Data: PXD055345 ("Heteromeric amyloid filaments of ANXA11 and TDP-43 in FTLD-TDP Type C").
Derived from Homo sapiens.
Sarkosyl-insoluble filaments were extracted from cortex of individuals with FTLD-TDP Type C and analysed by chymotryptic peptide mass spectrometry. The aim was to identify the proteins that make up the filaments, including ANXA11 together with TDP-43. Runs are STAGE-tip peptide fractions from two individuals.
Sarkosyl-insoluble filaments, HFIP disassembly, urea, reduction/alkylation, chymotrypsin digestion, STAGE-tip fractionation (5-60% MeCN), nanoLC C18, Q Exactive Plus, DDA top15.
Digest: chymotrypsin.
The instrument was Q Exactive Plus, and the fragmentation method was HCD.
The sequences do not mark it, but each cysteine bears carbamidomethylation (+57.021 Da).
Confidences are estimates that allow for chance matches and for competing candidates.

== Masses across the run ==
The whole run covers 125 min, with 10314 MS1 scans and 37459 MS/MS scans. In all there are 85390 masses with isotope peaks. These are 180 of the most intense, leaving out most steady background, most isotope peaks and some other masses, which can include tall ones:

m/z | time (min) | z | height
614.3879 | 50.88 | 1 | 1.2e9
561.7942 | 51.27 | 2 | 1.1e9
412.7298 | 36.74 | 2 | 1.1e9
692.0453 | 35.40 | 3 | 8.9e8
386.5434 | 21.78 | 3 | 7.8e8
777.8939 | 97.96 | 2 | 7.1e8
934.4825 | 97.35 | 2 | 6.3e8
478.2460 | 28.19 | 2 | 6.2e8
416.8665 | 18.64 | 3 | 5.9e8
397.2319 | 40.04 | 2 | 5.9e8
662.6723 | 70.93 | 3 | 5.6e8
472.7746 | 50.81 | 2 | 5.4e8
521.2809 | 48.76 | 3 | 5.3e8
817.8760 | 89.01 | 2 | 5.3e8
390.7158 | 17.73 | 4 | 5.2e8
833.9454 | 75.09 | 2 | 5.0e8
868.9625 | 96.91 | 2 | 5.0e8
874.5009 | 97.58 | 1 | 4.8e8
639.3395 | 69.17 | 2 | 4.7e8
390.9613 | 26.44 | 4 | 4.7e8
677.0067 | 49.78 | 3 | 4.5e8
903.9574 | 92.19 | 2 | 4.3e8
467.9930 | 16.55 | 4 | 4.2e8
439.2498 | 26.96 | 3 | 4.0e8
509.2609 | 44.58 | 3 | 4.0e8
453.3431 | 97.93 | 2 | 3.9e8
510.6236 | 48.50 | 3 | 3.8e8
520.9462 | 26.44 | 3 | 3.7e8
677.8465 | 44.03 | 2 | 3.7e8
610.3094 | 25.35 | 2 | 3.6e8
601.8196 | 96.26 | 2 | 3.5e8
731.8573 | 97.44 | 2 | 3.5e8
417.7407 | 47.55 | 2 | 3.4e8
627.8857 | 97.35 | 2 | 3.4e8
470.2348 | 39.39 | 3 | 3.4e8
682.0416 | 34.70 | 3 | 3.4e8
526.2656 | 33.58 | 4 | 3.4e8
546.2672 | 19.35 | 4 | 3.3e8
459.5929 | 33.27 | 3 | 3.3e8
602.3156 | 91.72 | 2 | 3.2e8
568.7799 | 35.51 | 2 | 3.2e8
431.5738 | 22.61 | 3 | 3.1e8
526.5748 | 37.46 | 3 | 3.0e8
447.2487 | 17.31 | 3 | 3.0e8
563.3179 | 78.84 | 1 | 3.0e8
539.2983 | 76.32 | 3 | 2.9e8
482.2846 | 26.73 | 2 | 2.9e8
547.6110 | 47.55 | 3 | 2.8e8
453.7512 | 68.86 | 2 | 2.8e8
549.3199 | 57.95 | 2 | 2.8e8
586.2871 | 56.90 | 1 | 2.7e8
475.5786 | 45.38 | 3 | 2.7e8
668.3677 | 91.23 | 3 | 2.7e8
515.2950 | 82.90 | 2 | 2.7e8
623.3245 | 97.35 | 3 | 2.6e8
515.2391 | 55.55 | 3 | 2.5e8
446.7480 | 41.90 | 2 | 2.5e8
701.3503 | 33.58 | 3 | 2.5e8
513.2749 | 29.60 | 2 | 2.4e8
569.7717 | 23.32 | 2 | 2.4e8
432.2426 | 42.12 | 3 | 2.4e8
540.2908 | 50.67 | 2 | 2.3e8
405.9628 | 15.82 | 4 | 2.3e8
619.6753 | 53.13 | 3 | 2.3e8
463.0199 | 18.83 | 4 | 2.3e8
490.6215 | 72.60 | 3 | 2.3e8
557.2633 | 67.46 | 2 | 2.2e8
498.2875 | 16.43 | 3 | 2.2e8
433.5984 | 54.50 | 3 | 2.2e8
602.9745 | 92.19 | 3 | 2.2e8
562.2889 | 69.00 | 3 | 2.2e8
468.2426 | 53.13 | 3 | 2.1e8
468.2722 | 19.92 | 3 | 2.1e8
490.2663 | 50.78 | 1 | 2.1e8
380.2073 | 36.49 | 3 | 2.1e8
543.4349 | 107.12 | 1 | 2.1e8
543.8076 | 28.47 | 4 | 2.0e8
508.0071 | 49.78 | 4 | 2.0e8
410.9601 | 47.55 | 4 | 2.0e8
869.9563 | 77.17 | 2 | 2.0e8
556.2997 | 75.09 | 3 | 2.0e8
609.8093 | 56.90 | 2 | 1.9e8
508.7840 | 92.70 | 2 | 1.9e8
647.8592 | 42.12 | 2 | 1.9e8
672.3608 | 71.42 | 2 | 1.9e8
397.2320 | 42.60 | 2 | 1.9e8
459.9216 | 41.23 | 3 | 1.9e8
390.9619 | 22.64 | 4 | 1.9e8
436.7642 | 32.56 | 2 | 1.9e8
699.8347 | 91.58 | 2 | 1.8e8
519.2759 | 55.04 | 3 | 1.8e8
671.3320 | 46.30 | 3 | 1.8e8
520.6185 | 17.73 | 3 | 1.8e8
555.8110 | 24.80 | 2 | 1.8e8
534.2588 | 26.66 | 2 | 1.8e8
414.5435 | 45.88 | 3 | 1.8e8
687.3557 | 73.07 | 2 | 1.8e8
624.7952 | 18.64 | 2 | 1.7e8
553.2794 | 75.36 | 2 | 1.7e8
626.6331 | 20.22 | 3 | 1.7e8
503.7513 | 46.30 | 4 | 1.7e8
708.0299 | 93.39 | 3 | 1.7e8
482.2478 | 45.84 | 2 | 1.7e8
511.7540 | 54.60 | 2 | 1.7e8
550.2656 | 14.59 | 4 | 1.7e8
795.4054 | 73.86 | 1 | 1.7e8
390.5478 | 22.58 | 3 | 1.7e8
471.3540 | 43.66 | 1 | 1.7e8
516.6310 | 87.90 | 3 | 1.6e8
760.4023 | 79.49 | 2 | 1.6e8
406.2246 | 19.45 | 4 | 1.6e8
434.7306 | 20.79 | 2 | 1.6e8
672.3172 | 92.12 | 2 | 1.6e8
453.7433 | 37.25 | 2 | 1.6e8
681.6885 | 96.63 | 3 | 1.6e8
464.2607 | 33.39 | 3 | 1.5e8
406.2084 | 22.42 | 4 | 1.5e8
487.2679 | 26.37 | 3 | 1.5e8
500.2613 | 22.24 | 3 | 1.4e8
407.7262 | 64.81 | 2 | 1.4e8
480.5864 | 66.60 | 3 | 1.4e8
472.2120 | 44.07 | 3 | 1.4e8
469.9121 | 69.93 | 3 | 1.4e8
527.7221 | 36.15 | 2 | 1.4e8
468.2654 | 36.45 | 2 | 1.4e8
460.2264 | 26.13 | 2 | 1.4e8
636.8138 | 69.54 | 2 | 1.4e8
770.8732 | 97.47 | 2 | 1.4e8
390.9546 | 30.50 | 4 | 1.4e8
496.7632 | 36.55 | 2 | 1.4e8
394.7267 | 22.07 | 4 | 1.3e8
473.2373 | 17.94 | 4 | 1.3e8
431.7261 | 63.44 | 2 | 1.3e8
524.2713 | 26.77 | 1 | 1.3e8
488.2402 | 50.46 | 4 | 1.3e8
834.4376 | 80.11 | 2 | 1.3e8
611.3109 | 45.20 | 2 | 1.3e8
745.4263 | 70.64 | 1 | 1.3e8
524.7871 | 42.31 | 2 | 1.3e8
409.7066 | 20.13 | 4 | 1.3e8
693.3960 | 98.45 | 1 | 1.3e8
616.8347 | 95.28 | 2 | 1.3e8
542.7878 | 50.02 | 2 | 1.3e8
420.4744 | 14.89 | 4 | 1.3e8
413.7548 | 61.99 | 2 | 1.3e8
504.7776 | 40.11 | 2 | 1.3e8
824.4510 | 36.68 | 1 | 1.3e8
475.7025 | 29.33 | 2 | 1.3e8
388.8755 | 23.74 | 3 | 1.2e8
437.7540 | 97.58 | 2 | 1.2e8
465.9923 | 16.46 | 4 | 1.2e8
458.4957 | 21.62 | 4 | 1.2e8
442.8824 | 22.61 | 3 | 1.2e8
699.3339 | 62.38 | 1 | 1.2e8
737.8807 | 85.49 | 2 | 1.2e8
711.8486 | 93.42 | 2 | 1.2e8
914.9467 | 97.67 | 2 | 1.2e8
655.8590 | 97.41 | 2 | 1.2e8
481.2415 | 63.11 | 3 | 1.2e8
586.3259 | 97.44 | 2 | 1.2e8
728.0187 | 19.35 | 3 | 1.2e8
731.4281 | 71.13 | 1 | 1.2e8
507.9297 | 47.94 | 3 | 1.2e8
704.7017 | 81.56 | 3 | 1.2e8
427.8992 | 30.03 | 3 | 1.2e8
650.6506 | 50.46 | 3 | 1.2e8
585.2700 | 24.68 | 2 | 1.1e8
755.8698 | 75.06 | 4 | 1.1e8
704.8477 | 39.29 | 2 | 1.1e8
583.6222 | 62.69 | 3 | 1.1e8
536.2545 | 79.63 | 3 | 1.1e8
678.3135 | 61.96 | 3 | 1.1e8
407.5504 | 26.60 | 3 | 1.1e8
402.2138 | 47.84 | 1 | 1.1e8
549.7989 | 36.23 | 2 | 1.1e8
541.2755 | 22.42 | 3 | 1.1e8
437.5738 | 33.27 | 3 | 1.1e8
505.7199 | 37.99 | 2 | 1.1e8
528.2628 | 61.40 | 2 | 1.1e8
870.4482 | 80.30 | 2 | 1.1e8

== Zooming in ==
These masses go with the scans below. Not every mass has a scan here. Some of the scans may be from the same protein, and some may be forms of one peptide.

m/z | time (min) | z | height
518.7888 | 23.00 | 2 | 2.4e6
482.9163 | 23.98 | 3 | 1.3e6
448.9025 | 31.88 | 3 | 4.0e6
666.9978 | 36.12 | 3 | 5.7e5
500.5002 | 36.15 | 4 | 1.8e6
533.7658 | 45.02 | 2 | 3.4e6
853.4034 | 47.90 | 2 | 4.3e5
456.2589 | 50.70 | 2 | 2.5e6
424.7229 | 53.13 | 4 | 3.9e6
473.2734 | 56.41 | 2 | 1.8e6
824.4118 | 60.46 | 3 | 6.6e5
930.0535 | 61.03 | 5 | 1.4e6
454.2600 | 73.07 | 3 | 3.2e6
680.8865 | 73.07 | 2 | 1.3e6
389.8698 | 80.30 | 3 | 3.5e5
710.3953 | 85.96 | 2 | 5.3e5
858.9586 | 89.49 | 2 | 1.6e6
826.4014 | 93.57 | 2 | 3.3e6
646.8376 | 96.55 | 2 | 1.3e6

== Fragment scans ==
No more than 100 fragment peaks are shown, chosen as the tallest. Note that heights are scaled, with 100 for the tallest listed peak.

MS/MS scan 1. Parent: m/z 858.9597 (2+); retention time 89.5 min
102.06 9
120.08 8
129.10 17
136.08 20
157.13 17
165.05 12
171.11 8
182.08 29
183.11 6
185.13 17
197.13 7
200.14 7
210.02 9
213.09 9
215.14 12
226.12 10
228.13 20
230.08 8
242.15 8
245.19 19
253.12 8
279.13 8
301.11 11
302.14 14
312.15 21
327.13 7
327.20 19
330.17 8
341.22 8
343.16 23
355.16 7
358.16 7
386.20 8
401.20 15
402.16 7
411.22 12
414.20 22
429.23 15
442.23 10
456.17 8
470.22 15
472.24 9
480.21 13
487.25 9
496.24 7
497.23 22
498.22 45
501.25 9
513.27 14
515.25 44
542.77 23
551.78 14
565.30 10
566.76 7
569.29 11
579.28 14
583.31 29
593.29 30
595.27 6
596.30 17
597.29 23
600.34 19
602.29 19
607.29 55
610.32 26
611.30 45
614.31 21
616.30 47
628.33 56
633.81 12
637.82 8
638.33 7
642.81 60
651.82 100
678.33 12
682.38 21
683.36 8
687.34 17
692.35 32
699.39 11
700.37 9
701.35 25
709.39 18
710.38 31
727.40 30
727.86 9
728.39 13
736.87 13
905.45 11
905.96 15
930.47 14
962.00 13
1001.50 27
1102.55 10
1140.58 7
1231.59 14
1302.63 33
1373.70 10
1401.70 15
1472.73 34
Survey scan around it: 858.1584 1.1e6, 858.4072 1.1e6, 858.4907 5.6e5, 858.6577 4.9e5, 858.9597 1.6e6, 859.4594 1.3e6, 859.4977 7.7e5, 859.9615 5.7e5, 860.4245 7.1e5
Shortlist:
- VSRDLGGSSAATEAVAIL: 90%
Protein: Mineralization regulator ANKH (ANKH, Q9HCJ1)
Ions assigned: b14 2+ (651.82) | b14-H2O 2+ (642.81) | b13-H2O 2+ (607.29) | b13 2+ (616.30) | b16 (1472.73) | b14 (1302.63) | b15-H2O 2+ (692.35) | b11 (1001.50) | b15 2+ (701.35) | int(DLGG) (343.16) | b12-H2O 2+ (542.77) | int(LGG) (228.13) | y2 (245.19) | b15 (1401.70) | int(TEAV) (401.20) | b10 (930.47) | b12 2+ (551.78) | int(ATE) (302.14) | b13 (1231.59) | b16 2+ (736.87) | a15 (1373.70) | b12 (1102.55) | E immonium (102.06) | b16-H2O 2+ (727.86) | b11 2+ (501.25) | int(AVA) (242.15)

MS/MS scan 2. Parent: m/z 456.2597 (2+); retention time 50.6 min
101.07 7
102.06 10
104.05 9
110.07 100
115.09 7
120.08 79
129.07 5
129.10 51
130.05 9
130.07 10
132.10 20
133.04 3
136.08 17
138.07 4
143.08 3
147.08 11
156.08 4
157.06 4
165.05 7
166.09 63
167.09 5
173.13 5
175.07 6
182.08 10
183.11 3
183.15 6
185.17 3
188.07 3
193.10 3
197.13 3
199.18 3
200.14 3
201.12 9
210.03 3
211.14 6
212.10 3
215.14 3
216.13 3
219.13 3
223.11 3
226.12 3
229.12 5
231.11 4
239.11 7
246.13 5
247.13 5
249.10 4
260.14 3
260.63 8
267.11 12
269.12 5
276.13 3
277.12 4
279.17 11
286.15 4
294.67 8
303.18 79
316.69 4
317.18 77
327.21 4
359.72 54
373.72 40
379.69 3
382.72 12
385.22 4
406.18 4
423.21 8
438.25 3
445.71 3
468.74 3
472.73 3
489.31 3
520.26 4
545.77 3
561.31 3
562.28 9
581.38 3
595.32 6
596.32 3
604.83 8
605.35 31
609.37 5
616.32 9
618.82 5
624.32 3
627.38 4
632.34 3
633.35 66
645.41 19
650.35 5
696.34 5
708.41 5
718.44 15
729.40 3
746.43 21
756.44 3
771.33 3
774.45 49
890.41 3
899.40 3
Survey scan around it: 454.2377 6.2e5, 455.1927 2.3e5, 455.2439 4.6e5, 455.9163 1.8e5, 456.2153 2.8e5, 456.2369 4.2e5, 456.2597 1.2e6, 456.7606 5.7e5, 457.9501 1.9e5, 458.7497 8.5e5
Shortlist:
- HERPIIF: 99%
Protein: NADP-dependent malic enzyme, mitochondrial (ME3, Q16798)
Ions assigned: H immonium (110.07) | F immonium (120.08) | b5 2+ (317.18) | b5 (633.35) | y1 (166.09) | y6 (774.45) | b6 2+ (373.72) | a5 (605.35) | b6 (746.43) | y5 (645.41) | a6 (718.44) | b2 (267.11) | y2 (279.17) | E immonium (102.06) | b5-NH3 (616.32) | b3 (423.21) | b4 2+ (260.63) | a2 (239.11) | int(PI-CO) (183.15) | int(PI) (211.14) | y1 isotope (167.09) | b3-NH3 (406.18) | int(ER) (286.15) | b4 (520.26) | b2-H2O (249.10) | b6-NH3 (729.40) | y6-H2O (756.44) | y4 (489.31)

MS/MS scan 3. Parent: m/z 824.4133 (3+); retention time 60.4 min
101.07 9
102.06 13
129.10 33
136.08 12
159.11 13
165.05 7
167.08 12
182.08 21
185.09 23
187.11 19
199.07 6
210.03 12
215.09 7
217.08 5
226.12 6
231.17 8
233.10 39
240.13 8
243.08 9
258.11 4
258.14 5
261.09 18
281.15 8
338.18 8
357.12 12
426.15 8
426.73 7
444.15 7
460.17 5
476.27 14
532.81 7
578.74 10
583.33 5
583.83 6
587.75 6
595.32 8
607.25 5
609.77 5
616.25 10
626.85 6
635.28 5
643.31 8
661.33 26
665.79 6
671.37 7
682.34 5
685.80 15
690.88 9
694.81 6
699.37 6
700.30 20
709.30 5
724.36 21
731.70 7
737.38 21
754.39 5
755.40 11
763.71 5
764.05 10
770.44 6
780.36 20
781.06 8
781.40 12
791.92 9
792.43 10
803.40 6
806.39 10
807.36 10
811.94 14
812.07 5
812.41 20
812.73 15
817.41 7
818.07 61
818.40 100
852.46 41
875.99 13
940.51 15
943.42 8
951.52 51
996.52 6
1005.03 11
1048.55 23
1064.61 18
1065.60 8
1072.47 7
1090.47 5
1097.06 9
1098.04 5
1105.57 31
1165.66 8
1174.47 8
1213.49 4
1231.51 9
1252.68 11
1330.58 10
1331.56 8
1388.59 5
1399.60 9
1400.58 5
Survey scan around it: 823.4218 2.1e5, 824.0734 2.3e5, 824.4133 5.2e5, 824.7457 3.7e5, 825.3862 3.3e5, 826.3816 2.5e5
Shortlist:
- EMNSEEKLEQSTIVKERGTVY selected as M+1: 99%
Protein: Peptidyl-prolyl cis-trans isomerase FKBP4 (FKBP4, Q02790)
Ions assigned: precursor-NH3 3+ (818.40) | precursor-H2O 3+ (818.07) | y8 (951.52) | y7 (852.46) | a2 (233.10) | y19 2+ (1105.57) | y18 2+ (1048.55) | y1 (182.08) | y6 (724.36) | y19 3+ (737.38) | y9 (1064.61) | b2 (261.09) | y16 2+ (940.51) | y14 2+ (811.94) | y8 2+ (476.27) | a1 (102.06) | y15 2+ (875.99) | y20 3+ isotope (781.40) | Y immonium (136.08) | b3-H2O (357.12) | y11 (1252.68) | y17 2+ (1005.03) | y13 2+ (755.40) | b2-H2O (243.08) | Q immonium (101.07) | y12 2+ (690.88) | y19-NH3 2+ (1097.06) | y10 (1165.66) | y5 (595.32) | b8-H2O (943.42) | y2 (281.15) | int(EK-H2O) (240.13) | y20 3+ (781.06) | b9-H2O (1072.47) | y7 2+ (426.73) | y9 2+ (532.81) | b4-H2O (444.15) | int(SE-H2O) (199.07) | y11 2+ (626.85) | y17-NH3 2+ (996.52) | y18 3+ (699.37) | y10 2+ isotope (583.83) | b12-H2O 2+ (694.81) | y10 2+ (583.33) | int(SE) (217.08) | b9 (1090.47) | b10 2+ (609.77) | int(NSEE) (460.17) | b12-H2O (1388.59) | int(EK) (258.14) | int(EQ) (258.11)

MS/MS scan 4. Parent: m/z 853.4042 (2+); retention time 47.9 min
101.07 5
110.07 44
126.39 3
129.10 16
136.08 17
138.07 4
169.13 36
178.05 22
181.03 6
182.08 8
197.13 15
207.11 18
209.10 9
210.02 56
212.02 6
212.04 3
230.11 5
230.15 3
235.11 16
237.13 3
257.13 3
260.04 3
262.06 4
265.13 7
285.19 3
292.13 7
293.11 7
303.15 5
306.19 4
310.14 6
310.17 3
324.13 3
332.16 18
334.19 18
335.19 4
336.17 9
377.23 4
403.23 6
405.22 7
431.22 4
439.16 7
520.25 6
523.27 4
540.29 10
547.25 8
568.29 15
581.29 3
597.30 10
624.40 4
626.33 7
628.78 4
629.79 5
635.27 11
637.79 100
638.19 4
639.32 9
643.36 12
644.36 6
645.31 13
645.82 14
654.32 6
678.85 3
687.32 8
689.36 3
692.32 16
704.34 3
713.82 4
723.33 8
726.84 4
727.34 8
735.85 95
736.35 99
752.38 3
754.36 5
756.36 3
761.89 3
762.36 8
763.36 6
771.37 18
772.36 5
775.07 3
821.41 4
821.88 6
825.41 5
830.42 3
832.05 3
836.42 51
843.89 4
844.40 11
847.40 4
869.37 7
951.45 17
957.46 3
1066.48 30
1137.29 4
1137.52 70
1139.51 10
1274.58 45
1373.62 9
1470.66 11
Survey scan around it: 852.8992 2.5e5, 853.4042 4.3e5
Shortlist:
- YAPVHADDLREGAQY selected as M+1: 99%
Protein: Solute carrier family 12 member 2 (SLC12A2, P55011)
Ions assigned: y11 2+ (637.79) | y13 2+ isotope (736.35) | y13 2+ (735.85) | y10 (1137.52) | y7 (836.42) | y11 (1274.58) | H immonium (110.07) | int(PV-CO) (169.13) | y9 (1066.48) | int(PVH) (334.19) | b3 (332.16) | a2 (207.11) | y14 2+ (771.37) | Y immonium (136.08) | y8 (951.45) | b2 (235.11) | int(PV) (197.13) | b5 (568.29) | int(PVHADD) (635.27) | precursor-H2O 2+ isotope (844.40) | a5 (540.29) | int(HA) (209.10) | b6 (639.32) | y6 (723.33) | y13-NH3 2+ (727.34) | y1 (182.08) | b14 2+ (762.36) | y12 2+ (687.32) | int(APVH) (405.22) | y2-H2O (292.13) | b8 (869.37) | int(HADD) (439.16) | y2-NH3 (293.11) | int(PVHAD) (520.25) | a4 (403.23) | y2 (310.14) | b7 (754.36) | Q immonium (101.07) | y11-H2O 2+ (628.78) | precursor-H2O 2+ (843.89) | y13-H2O 2+ (726.84) | b4 (431.22) | int(HAD) (324.13) | int(GAQ) (257.13) | int(VH) (237.13)

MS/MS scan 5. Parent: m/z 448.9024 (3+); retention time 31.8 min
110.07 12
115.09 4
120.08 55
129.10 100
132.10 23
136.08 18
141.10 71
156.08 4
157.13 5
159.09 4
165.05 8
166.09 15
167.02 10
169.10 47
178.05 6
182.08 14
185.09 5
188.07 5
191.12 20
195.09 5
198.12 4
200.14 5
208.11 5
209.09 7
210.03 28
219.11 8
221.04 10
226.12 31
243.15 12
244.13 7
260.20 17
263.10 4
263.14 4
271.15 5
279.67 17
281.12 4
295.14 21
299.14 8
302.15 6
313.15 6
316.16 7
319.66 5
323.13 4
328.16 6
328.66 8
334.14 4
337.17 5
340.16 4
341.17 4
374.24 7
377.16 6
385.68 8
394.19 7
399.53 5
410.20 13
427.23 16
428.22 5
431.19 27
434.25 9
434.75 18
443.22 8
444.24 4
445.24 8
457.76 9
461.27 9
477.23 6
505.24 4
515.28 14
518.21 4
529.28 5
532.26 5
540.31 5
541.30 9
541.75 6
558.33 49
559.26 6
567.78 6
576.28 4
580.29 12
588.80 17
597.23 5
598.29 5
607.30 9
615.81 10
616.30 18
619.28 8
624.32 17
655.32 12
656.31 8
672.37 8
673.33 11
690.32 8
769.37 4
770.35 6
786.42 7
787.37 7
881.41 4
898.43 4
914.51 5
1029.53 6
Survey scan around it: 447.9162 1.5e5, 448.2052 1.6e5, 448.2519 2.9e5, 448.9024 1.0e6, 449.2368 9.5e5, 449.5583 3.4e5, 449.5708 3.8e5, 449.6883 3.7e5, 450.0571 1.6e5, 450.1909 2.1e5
Shortlist:
- PAFDKNNPSNKL: 99%
Protein: Mineralization regulator ANKH (ANKH, Q9HCJ1)
Ions assigned: a2 (141.10) | F immonium (120.08) | y5 (558.33) | b2 (169.10) | b4 (431.19) | y1 (132.10) | int(AF-CO) (191.12) | y11 2+ (624.32) | y2 (260.20) | y5 2+ (279.67) | y10 2+ (588.80) | int(PSNK) (427.23) | int(KN) (243.15) | y10-NH3 2+ (580.29) | b6-H2O (655.32) | b6 (673.33) | y11-NH3 2+ (615.81) | y4 (461.27) | y5-NH3 (541.30) | y8 2+ (457.76) | b11 2+ (607.30) | int(NPS) (299.14) | y6 (672.37) | int(AF) (219.11) | b6-NH3 (656.31) | b6-NH3 2+ (328.66) | b7-NH3 2+ (385.68) | y3 (374.24) | int(DK) (244.13) | b7 2+ (394.19) | b3 (316.16) | b7 (787.37) | b7-NH3 (770.35) | y9 (1029.53) | b6-H2O 2+ (328.16) | y8 (914.51) | b6 2+ (337.17) | int(PS) (185.09) | y5-H2O (540.31) | int(NPS-H2O) (281.12) | int(FD) (263.10) | int(FDKN) (505.24) | y4-NH3 (444.24) | int(AFD) (334.14)

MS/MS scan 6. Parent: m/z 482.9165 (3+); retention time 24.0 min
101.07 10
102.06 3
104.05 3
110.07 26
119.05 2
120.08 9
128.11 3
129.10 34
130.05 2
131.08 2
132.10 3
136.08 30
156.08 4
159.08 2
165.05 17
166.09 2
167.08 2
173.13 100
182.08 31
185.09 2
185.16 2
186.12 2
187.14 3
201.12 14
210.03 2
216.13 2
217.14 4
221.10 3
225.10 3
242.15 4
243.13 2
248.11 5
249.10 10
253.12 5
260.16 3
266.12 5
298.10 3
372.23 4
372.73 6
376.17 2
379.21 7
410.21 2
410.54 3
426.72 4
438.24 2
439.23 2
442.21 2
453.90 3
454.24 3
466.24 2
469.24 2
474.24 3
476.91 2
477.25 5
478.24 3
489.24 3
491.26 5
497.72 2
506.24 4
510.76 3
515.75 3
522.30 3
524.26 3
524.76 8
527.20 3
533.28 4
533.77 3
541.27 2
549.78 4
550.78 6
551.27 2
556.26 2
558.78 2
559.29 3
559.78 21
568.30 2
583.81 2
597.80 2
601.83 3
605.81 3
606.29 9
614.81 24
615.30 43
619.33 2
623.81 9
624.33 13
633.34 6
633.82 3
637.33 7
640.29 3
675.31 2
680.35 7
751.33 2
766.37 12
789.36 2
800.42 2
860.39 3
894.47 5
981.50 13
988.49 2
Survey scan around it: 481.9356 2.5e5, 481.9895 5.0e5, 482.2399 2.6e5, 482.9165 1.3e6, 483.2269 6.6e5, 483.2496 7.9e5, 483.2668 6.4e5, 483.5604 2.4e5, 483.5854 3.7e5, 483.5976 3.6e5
Shortlist:
- SLQHSKEDRLAY: 99%
Protein: Transmembrane protein 101 (TMEM101, Q96IK0)
Ions assigned: a2 (173.13) | y10-NH3 2+ (615.30) | y1 (182.08) | Y immonium (136.08) | H immonium (110.07) | y10-H2O 2+ (614.81) | y9 2+ (559.78) | b2 (201.12) | y8 (981.50) | b11-H2O 2+ (624.33) | y6 (766.37) | Q immonium (101.07) | y10 2+ (623.81) | int(LQH) (379.21) | y5 (637.33) | y11 2+ (680.35) | y9-H2O 2+ (550.78) | b11 2+ (633.34) | y7 (894.47) | int(QH) (266.12) | precursor-NH3 3+ (477.25) | y2 (253.12) | y8 2+ (491.26) | int(LQ) (242.15) | E immonium (102.06) | y4 (522.30) | y11 3+ isotope (454.24) | int(HS) (225.10) | y11 3+ (453.90) | y9-NH3 2+ (551.27) | precursor-H2O 3+ (476.91) | b9 2+ (541.27) | b4 (466.24) | int(SK) (216.13) | y7-NH3 2+ (439.23)

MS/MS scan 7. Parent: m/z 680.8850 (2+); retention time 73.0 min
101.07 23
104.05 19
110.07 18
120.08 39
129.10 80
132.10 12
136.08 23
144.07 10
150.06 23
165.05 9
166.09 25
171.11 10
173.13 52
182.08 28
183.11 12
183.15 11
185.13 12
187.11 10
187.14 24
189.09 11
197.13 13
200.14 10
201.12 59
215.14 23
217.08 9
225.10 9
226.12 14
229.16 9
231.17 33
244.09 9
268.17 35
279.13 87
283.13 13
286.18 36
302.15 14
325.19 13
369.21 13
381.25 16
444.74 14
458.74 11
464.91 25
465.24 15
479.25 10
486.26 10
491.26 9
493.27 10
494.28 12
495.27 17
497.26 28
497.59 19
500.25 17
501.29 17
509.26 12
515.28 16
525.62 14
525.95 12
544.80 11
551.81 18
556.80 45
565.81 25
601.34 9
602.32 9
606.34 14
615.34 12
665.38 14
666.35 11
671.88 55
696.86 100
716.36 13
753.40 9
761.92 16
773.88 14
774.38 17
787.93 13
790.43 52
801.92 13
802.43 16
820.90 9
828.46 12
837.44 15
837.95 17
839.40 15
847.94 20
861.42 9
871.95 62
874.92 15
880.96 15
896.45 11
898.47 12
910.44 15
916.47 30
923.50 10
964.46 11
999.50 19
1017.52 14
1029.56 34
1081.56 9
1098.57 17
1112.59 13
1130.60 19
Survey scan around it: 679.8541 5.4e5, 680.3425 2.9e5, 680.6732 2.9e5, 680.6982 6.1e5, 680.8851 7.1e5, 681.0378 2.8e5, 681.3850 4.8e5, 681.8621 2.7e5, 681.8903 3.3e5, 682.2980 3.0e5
Shortlist:
- KAASKDDSIITVL: 99%
Protein: Enoyl-CoA delta isomerase 2 (ECI2, O75521)
Ions assigned: precursor-H2O 2+ (671.88) | b11-H2O 2+ (556.80) | b10 (1029.56) | y2 (231.17) | b9 (916.47) | b11 2+ (565.81) | b11 (1130.60) | b10 2+ (515.28) | b12-H2O 2+ (606.34) | b7 (716.36) | b11-H2O (1112.59) | y1 (132.10) | b12 2+ (615.34) | b2-NH3 (183.11) | b9-H2O (898.47) | b9 2+ (458.74) | b2 (200.14)

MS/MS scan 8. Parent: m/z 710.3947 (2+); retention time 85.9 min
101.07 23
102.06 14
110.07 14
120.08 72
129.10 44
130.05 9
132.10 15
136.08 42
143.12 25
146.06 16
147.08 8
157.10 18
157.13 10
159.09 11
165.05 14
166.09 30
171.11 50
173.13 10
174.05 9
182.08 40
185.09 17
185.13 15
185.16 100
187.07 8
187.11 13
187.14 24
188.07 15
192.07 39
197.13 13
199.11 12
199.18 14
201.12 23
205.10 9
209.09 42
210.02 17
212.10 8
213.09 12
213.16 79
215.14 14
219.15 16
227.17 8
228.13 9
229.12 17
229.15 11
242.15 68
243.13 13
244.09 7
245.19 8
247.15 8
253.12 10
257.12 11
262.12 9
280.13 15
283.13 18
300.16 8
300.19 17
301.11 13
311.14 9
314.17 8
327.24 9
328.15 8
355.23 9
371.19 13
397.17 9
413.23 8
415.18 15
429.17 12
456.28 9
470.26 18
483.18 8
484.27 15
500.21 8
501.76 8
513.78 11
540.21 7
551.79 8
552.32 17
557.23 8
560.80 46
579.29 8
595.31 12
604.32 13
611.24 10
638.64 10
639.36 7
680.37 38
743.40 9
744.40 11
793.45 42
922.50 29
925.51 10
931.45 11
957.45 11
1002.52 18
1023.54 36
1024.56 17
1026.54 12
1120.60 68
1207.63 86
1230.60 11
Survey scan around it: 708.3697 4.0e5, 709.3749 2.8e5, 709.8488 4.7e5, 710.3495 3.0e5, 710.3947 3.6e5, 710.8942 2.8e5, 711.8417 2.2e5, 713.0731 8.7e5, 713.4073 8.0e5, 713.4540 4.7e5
Shortlist:
- LVSPTEIQRLTY: 99%
Protein: Syntaxin-binding protein 5 (STXBP5, Q5T5C0) (or a close relative)
Ions assigned: a2 (185.16) | y10 (1207.63) | b2 (213.16) | y9 (1120.60) | y9 2+ (560.80) | y6 (793.45) | Y immonium (136.08) | y1 (182.08) | y5 (680.37) | y8 (1023.54) | y7 (922.50) | Q immonium (101.07) | y2 (283.13) | b3 (300.19) | y4 (552.32) | int(SPTE) (415.18) | E immonium (102.06) | int(EIQ) (371.19) | y10 2+ (604.32) | y10-H2O 2+ (595.31) | int(PTE) (328.15) | y9-H2O 2+ (551.79)

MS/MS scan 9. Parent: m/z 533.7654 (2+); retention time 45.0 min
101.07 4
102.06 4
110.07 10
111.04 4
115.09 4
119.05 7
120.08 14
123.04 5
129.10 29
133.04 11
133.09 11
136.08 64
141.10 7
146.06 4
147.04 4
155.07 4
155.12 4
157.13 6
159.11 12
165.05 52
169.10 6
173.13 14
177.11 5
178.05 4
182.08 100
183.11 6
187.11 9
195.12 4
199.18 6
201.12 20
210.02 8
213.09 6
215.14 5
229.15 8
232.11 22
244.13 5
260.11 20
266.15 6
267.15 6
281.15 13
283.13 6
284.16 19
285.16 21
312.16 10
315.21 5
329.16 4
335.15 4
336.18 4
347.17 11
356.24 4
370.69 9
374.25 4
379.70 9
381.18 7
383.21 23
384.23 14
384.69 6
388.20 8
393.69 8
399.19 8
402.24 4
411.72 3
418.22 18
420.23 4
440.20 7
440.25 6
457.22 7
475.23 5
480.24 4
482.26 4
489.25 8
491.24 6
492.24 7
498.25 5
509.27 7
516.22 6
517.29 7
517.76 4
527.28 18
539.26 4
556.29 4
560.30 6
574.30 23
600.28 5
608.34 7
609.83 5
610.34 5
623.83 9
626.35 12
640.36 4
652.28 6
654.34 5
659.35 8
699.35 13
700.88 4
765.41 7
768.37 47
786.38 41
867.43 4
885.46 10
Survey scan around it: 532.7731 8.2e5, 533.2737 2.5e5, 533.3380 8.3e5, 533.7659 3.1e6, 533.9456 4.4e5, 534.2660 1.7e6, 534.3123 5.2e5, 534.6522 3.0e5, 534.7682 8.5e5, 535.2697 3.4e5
Shortlist:
- CVKPDVSVY: 99%
Protein: Adaptin ear-binding coat-associated protein 1 (NECAP1, Q8NC96)
Ions assigned: y1 (182.08) | Y immonium (136.08) | b7-H2O (768.37) | b7 (786.38) | a2 (232.11) | b2 (260.11) | y2 (281.15) | b6 (699.35) | a1 (133.04) | int(PDV) (312.16) | b8 (885.46) | int(PDVS) (399.19) | b7 2+ (393.69) | b3 (388.20) | b7-H2O 2+ (384.69) | int(VKPD) (440.25) | b5 (600.28) | int(PDVSV) (498.25)

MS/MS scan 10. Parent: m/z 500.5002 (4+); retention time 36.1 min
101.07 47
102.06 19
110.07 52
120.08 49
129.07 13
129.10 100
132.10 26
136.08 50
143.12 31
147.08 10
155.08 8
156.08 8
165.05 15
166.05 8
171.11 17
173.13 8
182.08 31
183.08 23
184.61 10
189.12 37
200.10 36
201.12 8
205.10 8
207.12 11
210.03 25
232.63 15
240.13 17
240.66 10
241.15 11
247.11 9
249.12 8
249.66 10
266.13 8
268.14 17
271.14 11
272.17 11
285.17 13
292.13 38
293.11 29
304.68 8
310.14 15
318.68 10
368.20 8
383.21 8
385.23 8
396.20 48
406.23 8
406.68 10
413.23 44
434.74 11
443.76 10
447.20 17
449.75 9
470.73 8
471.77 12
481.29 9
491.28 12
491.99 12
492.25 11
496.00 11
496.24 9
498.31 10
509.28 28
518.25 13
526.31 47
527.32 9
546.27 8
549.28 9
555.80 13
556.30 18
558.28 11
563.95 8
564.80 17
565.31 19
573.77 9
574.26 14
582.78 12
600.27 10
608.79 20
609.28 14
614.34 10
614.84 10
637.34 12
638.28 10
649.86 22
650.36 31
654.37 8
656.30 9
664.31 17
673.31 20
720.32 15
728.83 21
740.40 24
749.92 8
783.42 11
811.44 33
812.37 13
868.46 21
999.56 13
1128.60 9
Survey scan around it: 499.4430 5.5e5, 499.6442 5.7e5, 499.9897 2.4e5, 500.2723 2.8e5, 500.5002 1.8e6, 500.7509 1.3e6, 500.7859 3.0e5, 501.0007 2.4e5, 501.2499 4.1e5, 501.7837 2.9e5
Shortlist:
- QRQLQEFEKHEVHQY: 99%
Protein: Dual specificity protein phosphatase 22 (DUSP22, Q9NRW4)
Ions assigned: H immonium (110.07) | Y immonium (136.08) | F immonium (120.08) | b3-NH3 (396.20) | b4 (526.31) | a1 (101.07) | b3 (413.23) | y2-H2O (292.13) | y1 (182.08) | y2-NH3 (293.11) | b4-NH3 (509.28) | y11-NH3 2+ (728.83) | y10 2+ (673.31) | y9 2+ (608.79) | E immonium (102.06) | b2-NH3 (268.14) | y10-H2O 2+ (664.31) | y3 (447.20) | y2 (310.14) | b2 (285.17) | y6 (812.37) | b5-NH3 (637.34) | b3 2+ (207.12) | precursor-H2O 4+ (496.00) | a4 (498.31) | b5-H2O 2+ (318.68) | y9-NH3 2+ (600.27) | y6 2+ (406.68) | precursor-NH3 4+ (496.24) | b13 3+ (563.95) | a3 (385.23) | y4 (546.27) | int(HQ) (266.13) | b6-H2O 2+ (383.21) | y7 2+ (470.73) | b5 (654.37)

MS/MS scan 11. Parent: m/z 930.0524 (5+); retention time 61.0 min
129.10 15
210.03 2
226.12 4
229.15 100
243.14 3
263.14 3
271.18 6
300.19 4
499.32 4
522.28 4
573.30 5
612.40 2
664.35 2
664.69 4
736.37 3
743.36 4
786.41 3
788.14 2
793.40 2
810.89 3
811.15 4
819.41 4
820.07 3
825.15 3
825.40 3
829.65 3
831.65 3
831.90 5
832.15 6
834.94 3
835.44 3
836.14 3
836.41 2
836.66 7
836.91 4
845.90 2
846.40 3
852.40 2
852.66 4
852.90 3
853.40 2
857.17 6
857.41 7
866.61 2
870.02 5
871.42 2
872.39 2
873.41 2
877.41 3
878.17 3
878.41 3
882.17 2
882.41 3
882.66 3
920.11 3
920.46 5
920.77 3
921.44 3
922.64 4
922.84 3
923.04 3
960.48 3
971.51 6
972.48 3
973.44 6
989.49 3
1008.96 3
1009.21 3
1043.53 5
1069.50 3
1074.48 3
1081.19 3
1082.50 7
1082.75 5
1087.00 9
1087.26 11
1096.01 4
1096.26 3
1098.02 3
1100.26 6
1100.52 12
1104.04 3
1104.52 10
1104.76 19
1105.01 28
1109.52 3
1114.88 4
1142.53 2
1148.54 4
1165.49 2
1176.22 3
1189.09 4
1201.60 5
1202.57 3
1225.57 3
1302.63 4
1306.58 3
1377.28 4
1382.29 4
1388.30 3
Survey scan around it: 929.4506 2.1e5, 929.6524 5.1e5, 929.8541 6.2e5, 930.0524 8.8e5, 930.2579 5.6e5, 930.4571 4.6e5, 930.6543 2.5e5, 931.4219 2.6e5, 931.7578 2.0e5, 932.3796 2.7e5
Shortlist: no reliable match

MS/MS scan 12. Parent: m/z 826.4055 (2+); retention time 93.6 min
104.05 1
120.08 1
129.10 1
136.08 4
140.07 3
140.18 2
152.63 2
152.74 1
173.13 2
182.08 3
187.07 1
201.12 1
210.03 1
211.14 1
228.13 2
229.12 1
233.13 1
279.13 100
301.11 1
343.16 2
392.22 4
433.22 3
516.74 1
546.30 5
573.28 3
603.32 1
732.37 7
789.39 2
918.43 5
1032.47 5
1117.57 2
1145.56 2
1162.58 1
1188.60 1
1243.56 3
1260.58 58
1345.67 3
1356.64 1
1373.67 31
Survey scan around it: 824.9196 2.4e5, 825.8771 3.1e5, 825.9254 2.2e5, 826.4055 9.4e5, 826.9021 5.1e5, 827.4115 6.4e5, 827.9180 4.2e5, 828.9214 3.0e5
Shortlist:
- RFEIGEGENLDLPY: 90%
Protein: Peptidyl-prolyl cis-trans isomerase FKBP4 (FKBP4, Q02790)
Ions assigned: y2 (279.13) | b11 (1260.58) | b12 (1373.67) | b6 (732.37) | b9 (1032.47) | b8 (918.43) | b4 (546.30) | Y immonium (136.08) | y3 (392.22) | b3 (433.22) | a12 (1345.67) | b11-NH3 (1243.56) | y1 (182.08) | b10 2+ (573.28) | b10 (1145.56) | int(NL) (228.13) | b7 (789.39) | int(NLD) (343.16) | a10 (1117.57) | int(LD-CO) (201.12) | F immonium (120.08) | b5 (603.32) | b12-NH3 (1356.64) | int(GE) (187.07) | int(LP) (211.14) | b9 2+ (516.74) | int(LD) (229.12) | int(GEN) (301.11)

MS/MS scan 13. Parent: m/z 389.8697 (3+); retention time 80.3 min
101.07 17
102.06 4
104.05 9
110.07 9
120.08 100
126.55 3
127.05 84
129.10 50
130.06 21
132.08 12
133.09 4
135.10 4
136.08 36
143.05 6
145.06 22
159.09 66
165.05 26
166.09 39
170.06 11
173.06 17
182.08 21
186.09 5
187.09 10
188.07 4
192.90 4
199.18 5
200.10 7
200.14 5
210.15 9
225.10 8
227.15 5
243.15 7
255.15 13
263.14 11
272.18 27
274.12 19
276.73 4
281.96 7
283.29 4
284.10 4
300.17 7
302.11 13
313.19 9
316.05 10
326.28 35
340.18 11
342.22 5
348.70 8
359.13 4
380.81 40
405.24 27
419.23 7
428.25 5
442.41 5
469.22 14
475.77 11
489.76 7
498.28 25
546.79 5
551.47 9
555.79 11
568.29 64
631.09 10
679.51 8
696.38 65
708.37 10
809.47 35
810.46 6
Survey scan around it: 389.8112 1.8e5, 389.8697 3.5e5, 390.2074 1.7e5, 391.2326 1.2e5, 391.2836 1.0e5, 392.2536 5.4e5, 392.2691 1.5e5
Shortlist:
- GDWLKVRMY: 99%
Protein: Transmembrane protein 101 (TMEM101, Q96IK0)
Ions assigned: W immonium (159.09) | y5 (696.38) | y4 (568.29) | Y immonium (136.08) | y6 (809.47) | y6 2+ (405.24) | y7 2+ (498.28) | a2 (145.06) | y1 (182.08) | b2 (173.06) | y3 (469.22) | y5-NH3 2+ (340.18) | y8 2+ (555.79) | M immonium (104.05) | y5 2+ (348.70) | y7-NH3 2+ (489.76) | b7 2+ (428.25) | y8-H2O 2+ (546.79) | b3 (359.13)

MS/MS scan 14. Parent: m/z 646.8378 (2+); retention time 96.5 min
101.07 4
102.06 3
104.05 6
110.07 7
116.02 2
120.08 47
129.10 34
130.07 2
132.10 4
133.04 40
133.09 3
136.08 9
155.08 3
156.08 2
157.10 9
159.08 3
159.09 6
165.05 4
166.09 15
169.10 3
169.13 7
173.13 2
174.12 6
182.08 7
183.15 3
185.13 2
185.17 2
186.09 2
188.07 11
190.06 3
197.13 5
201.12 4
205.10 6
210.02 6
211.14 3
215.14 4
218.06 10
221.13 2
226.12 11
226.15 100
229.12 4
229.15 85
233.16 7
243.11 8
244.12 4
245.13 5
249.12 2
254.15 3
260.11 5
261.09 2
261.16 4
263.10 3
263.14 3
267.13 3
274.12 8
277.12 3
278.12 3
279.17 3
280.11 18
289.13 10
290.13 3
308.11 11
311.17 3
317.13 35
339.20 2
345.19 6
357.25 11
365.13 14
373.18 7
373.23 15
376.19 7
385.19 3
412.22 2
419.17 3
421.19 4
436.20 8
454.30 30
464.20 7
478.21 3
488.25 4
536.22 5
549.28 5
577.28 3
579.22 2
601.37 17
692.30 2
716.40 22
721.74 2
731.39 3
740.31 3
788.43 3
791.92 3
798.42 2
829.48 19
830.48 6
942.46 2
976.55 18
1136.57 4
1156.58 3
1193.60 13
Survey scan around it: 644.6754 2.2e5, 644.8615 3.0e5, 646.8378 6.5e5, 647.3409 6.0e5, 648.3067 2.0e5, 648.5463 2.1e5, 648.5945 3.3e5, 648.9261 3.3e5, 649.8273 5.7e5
Shortlist:
- VGCFIDFPKPL: 99%
Protein: Enoyl-CoA delta isomerase 2 (ECI2, O75521)
Ions assigned: int(PK) (226.15) | y2 (229.15) | F immonium (120.08) | C(cam) immonium (133.04) | b3 (317.13) | a2 (129.10) | y4 (454.30) | y6 (716.40) | y7 (829.48) | int(CF-CO) (280.11) | y8 (976.55) | y5 (601.37) | int(GCF) (365.13) | y10 (1193.60) | int(CF) (308.11) | y3 (357.25) | a3 (289.13) | int(GC) (218.06) | b2 (157.10) | a4 (436.20) | int(FI-CO) (233.16) | int(FID) (376.19) | b4 (464.20) | int(CFID) (536.22) | a5 (549.28) | int(FP) (245.13) | int(ID-CO) (201.12) | int(DFPK) (488.25) | int(FI) (261.16) | y1 (132.10) | int(ID) (229.12) | int(CFI) (421.19) | y9 (1136.57) | int(GCFI) (478.21) | b5 (577.28) | int(GC-CO) (190.06) | int(DF) (263.10) | y2-H2O (211.14) | b6 (692.30)

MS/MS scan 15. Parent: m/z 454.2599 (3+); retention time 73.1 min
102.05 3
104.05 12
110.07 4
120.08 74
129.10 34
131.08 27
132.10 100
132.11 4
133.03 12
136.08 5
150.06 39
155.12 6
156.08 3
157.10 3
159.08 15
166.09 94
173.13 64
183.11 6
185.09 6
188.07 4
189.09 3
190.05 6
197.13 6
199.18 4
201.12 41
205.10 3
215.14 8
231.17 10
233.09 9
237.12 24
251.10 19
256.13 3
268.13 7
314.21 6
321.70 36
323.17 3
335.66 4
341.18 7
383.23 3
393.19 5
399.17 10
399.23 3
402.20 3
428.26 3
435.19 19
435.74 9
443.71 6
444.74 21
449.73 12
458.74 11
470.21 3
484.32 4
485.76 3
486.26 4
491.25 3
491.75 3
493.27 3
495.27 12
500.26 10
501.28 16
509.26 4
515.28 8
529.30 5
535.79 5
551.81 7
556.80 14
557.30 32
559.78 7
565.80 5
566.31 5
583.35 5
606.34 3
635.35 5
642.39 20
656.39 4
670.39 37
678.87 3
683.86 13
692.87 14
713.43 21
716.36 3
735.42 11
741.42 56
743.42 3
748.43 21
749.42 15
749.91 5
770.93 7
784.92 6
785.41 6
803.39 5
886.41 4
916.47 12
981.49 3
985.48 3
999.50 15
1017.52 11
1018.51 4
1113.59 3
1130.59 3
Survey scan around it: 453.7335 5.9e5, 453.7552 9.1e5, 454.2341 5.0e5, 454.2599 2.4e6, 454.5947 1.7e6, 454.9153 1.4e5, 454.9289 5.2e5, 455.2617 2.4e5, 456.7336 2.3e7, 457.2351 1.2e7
The same neutral mass as scan 7, at another charge and at about the same time. Shared peaks include scan 7's b7, b9, b9 2+, b10 2+, b11, b11 2+, y1 and y2.
Shortlist:
- KAASKDDSIITVL: 99%
Protein: Enoyl-CoA delta isomerase 2 (ECI2, O75521)
Ions assigned: y1 (132.10) | b11-H2O 2+ (556.80) | b9 (916.47) | b9-H2O 2+ (449.73) | b9 2+ (458.74) | y2 (231.17) | b10 2+ (515.28) | b4-NH3 (341.18) | b2-NH3 (183.11) | y3-H2O (314.21) | b11 2+ isotope (566.31) | b8 (803.39) | b8-H2O 2+ (393.19) | b11 2+ (565.80) | b7 (716.36) | b11 (1130.59) | b12-H2O 2+ (606.34) | b8 2+ (402.20) | b11-NH3 (1113.59)

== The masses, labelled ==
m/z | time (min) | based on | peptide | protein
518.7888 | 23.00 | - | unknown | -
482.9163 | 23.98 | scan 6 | SLQHSKEDRLAY | TMEM101
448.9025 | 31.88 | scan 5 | PAFDKNNPSNKL | ANKH
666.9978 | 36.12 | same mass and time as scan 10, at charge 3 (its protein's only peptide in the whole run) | QRQLQEFEKHEVHQY | DUSP22 (rests on one peptide)
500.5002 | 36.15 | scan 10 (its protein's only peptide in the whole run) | QRQLQEFEKHEVHQY | DUSP22 (rests on one peptide)
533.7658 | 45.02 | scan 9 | CVKPDVSVY | NECAP1
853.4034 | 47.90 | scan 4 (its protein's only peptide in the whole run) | YAPVHADDLREGAQY selected as M+1 | SLC12A2 (rests on one peptide)
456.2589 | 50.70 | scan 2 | HERPIIF | ME3
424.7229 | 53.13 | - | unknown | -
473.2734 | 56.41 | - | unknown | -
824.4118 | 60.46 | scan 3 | EMNSEEKLEQSTIVKERGTVY selected as M+1 | FKBP4
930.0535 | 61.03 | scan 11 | unknown | -
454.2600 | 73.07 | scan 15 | KAASKDDSIITVL | ECI2
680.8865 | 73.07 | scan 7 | KAASKDDSIITVL | ECI2
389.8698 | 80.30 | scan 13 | GDWLKVRMY | TMEM101
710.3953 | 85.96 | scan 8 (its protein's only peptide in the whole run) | LVSPTEIQRLTY | STXBP5 (or a close relative) (rests on one peptide)
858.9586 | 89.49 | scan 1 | VSRDLGGSSAATEAVAIL | ANKH
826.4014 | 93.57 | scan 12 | RFEIGEGENLDLPY | FKBP4
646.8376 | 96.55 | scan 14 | VGCFIDFPKPL | ECI2

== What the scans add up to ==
- Scans 1 and 5: 2 peptides of Mineralization regulator ANKH (ANKH, Q9HCJ1). These scans cover residues 262-279 and 301-312 of its 492 residues.
- Scans 3 and 12: 2 peptides of Peptidyl-prolyl cis-trans isomerase FKBP4 (FKBP4, Q02790). These scans cover residues 189-202 and 260-280 of its 459 residues.
- Scans 6 and 13: 2 peptides of Transmembrane protein 101 (TMEM101, Q96IK0). These scans cover residues 102-110 and 158-169 of its 257 residues.
- Scans 7, 14 and 15: 2 peptides of Enoyl-CoA delta isomerase 2 (ECI2, O75521). These scans cover residues 177-189 and 228-238 of its 394 residues.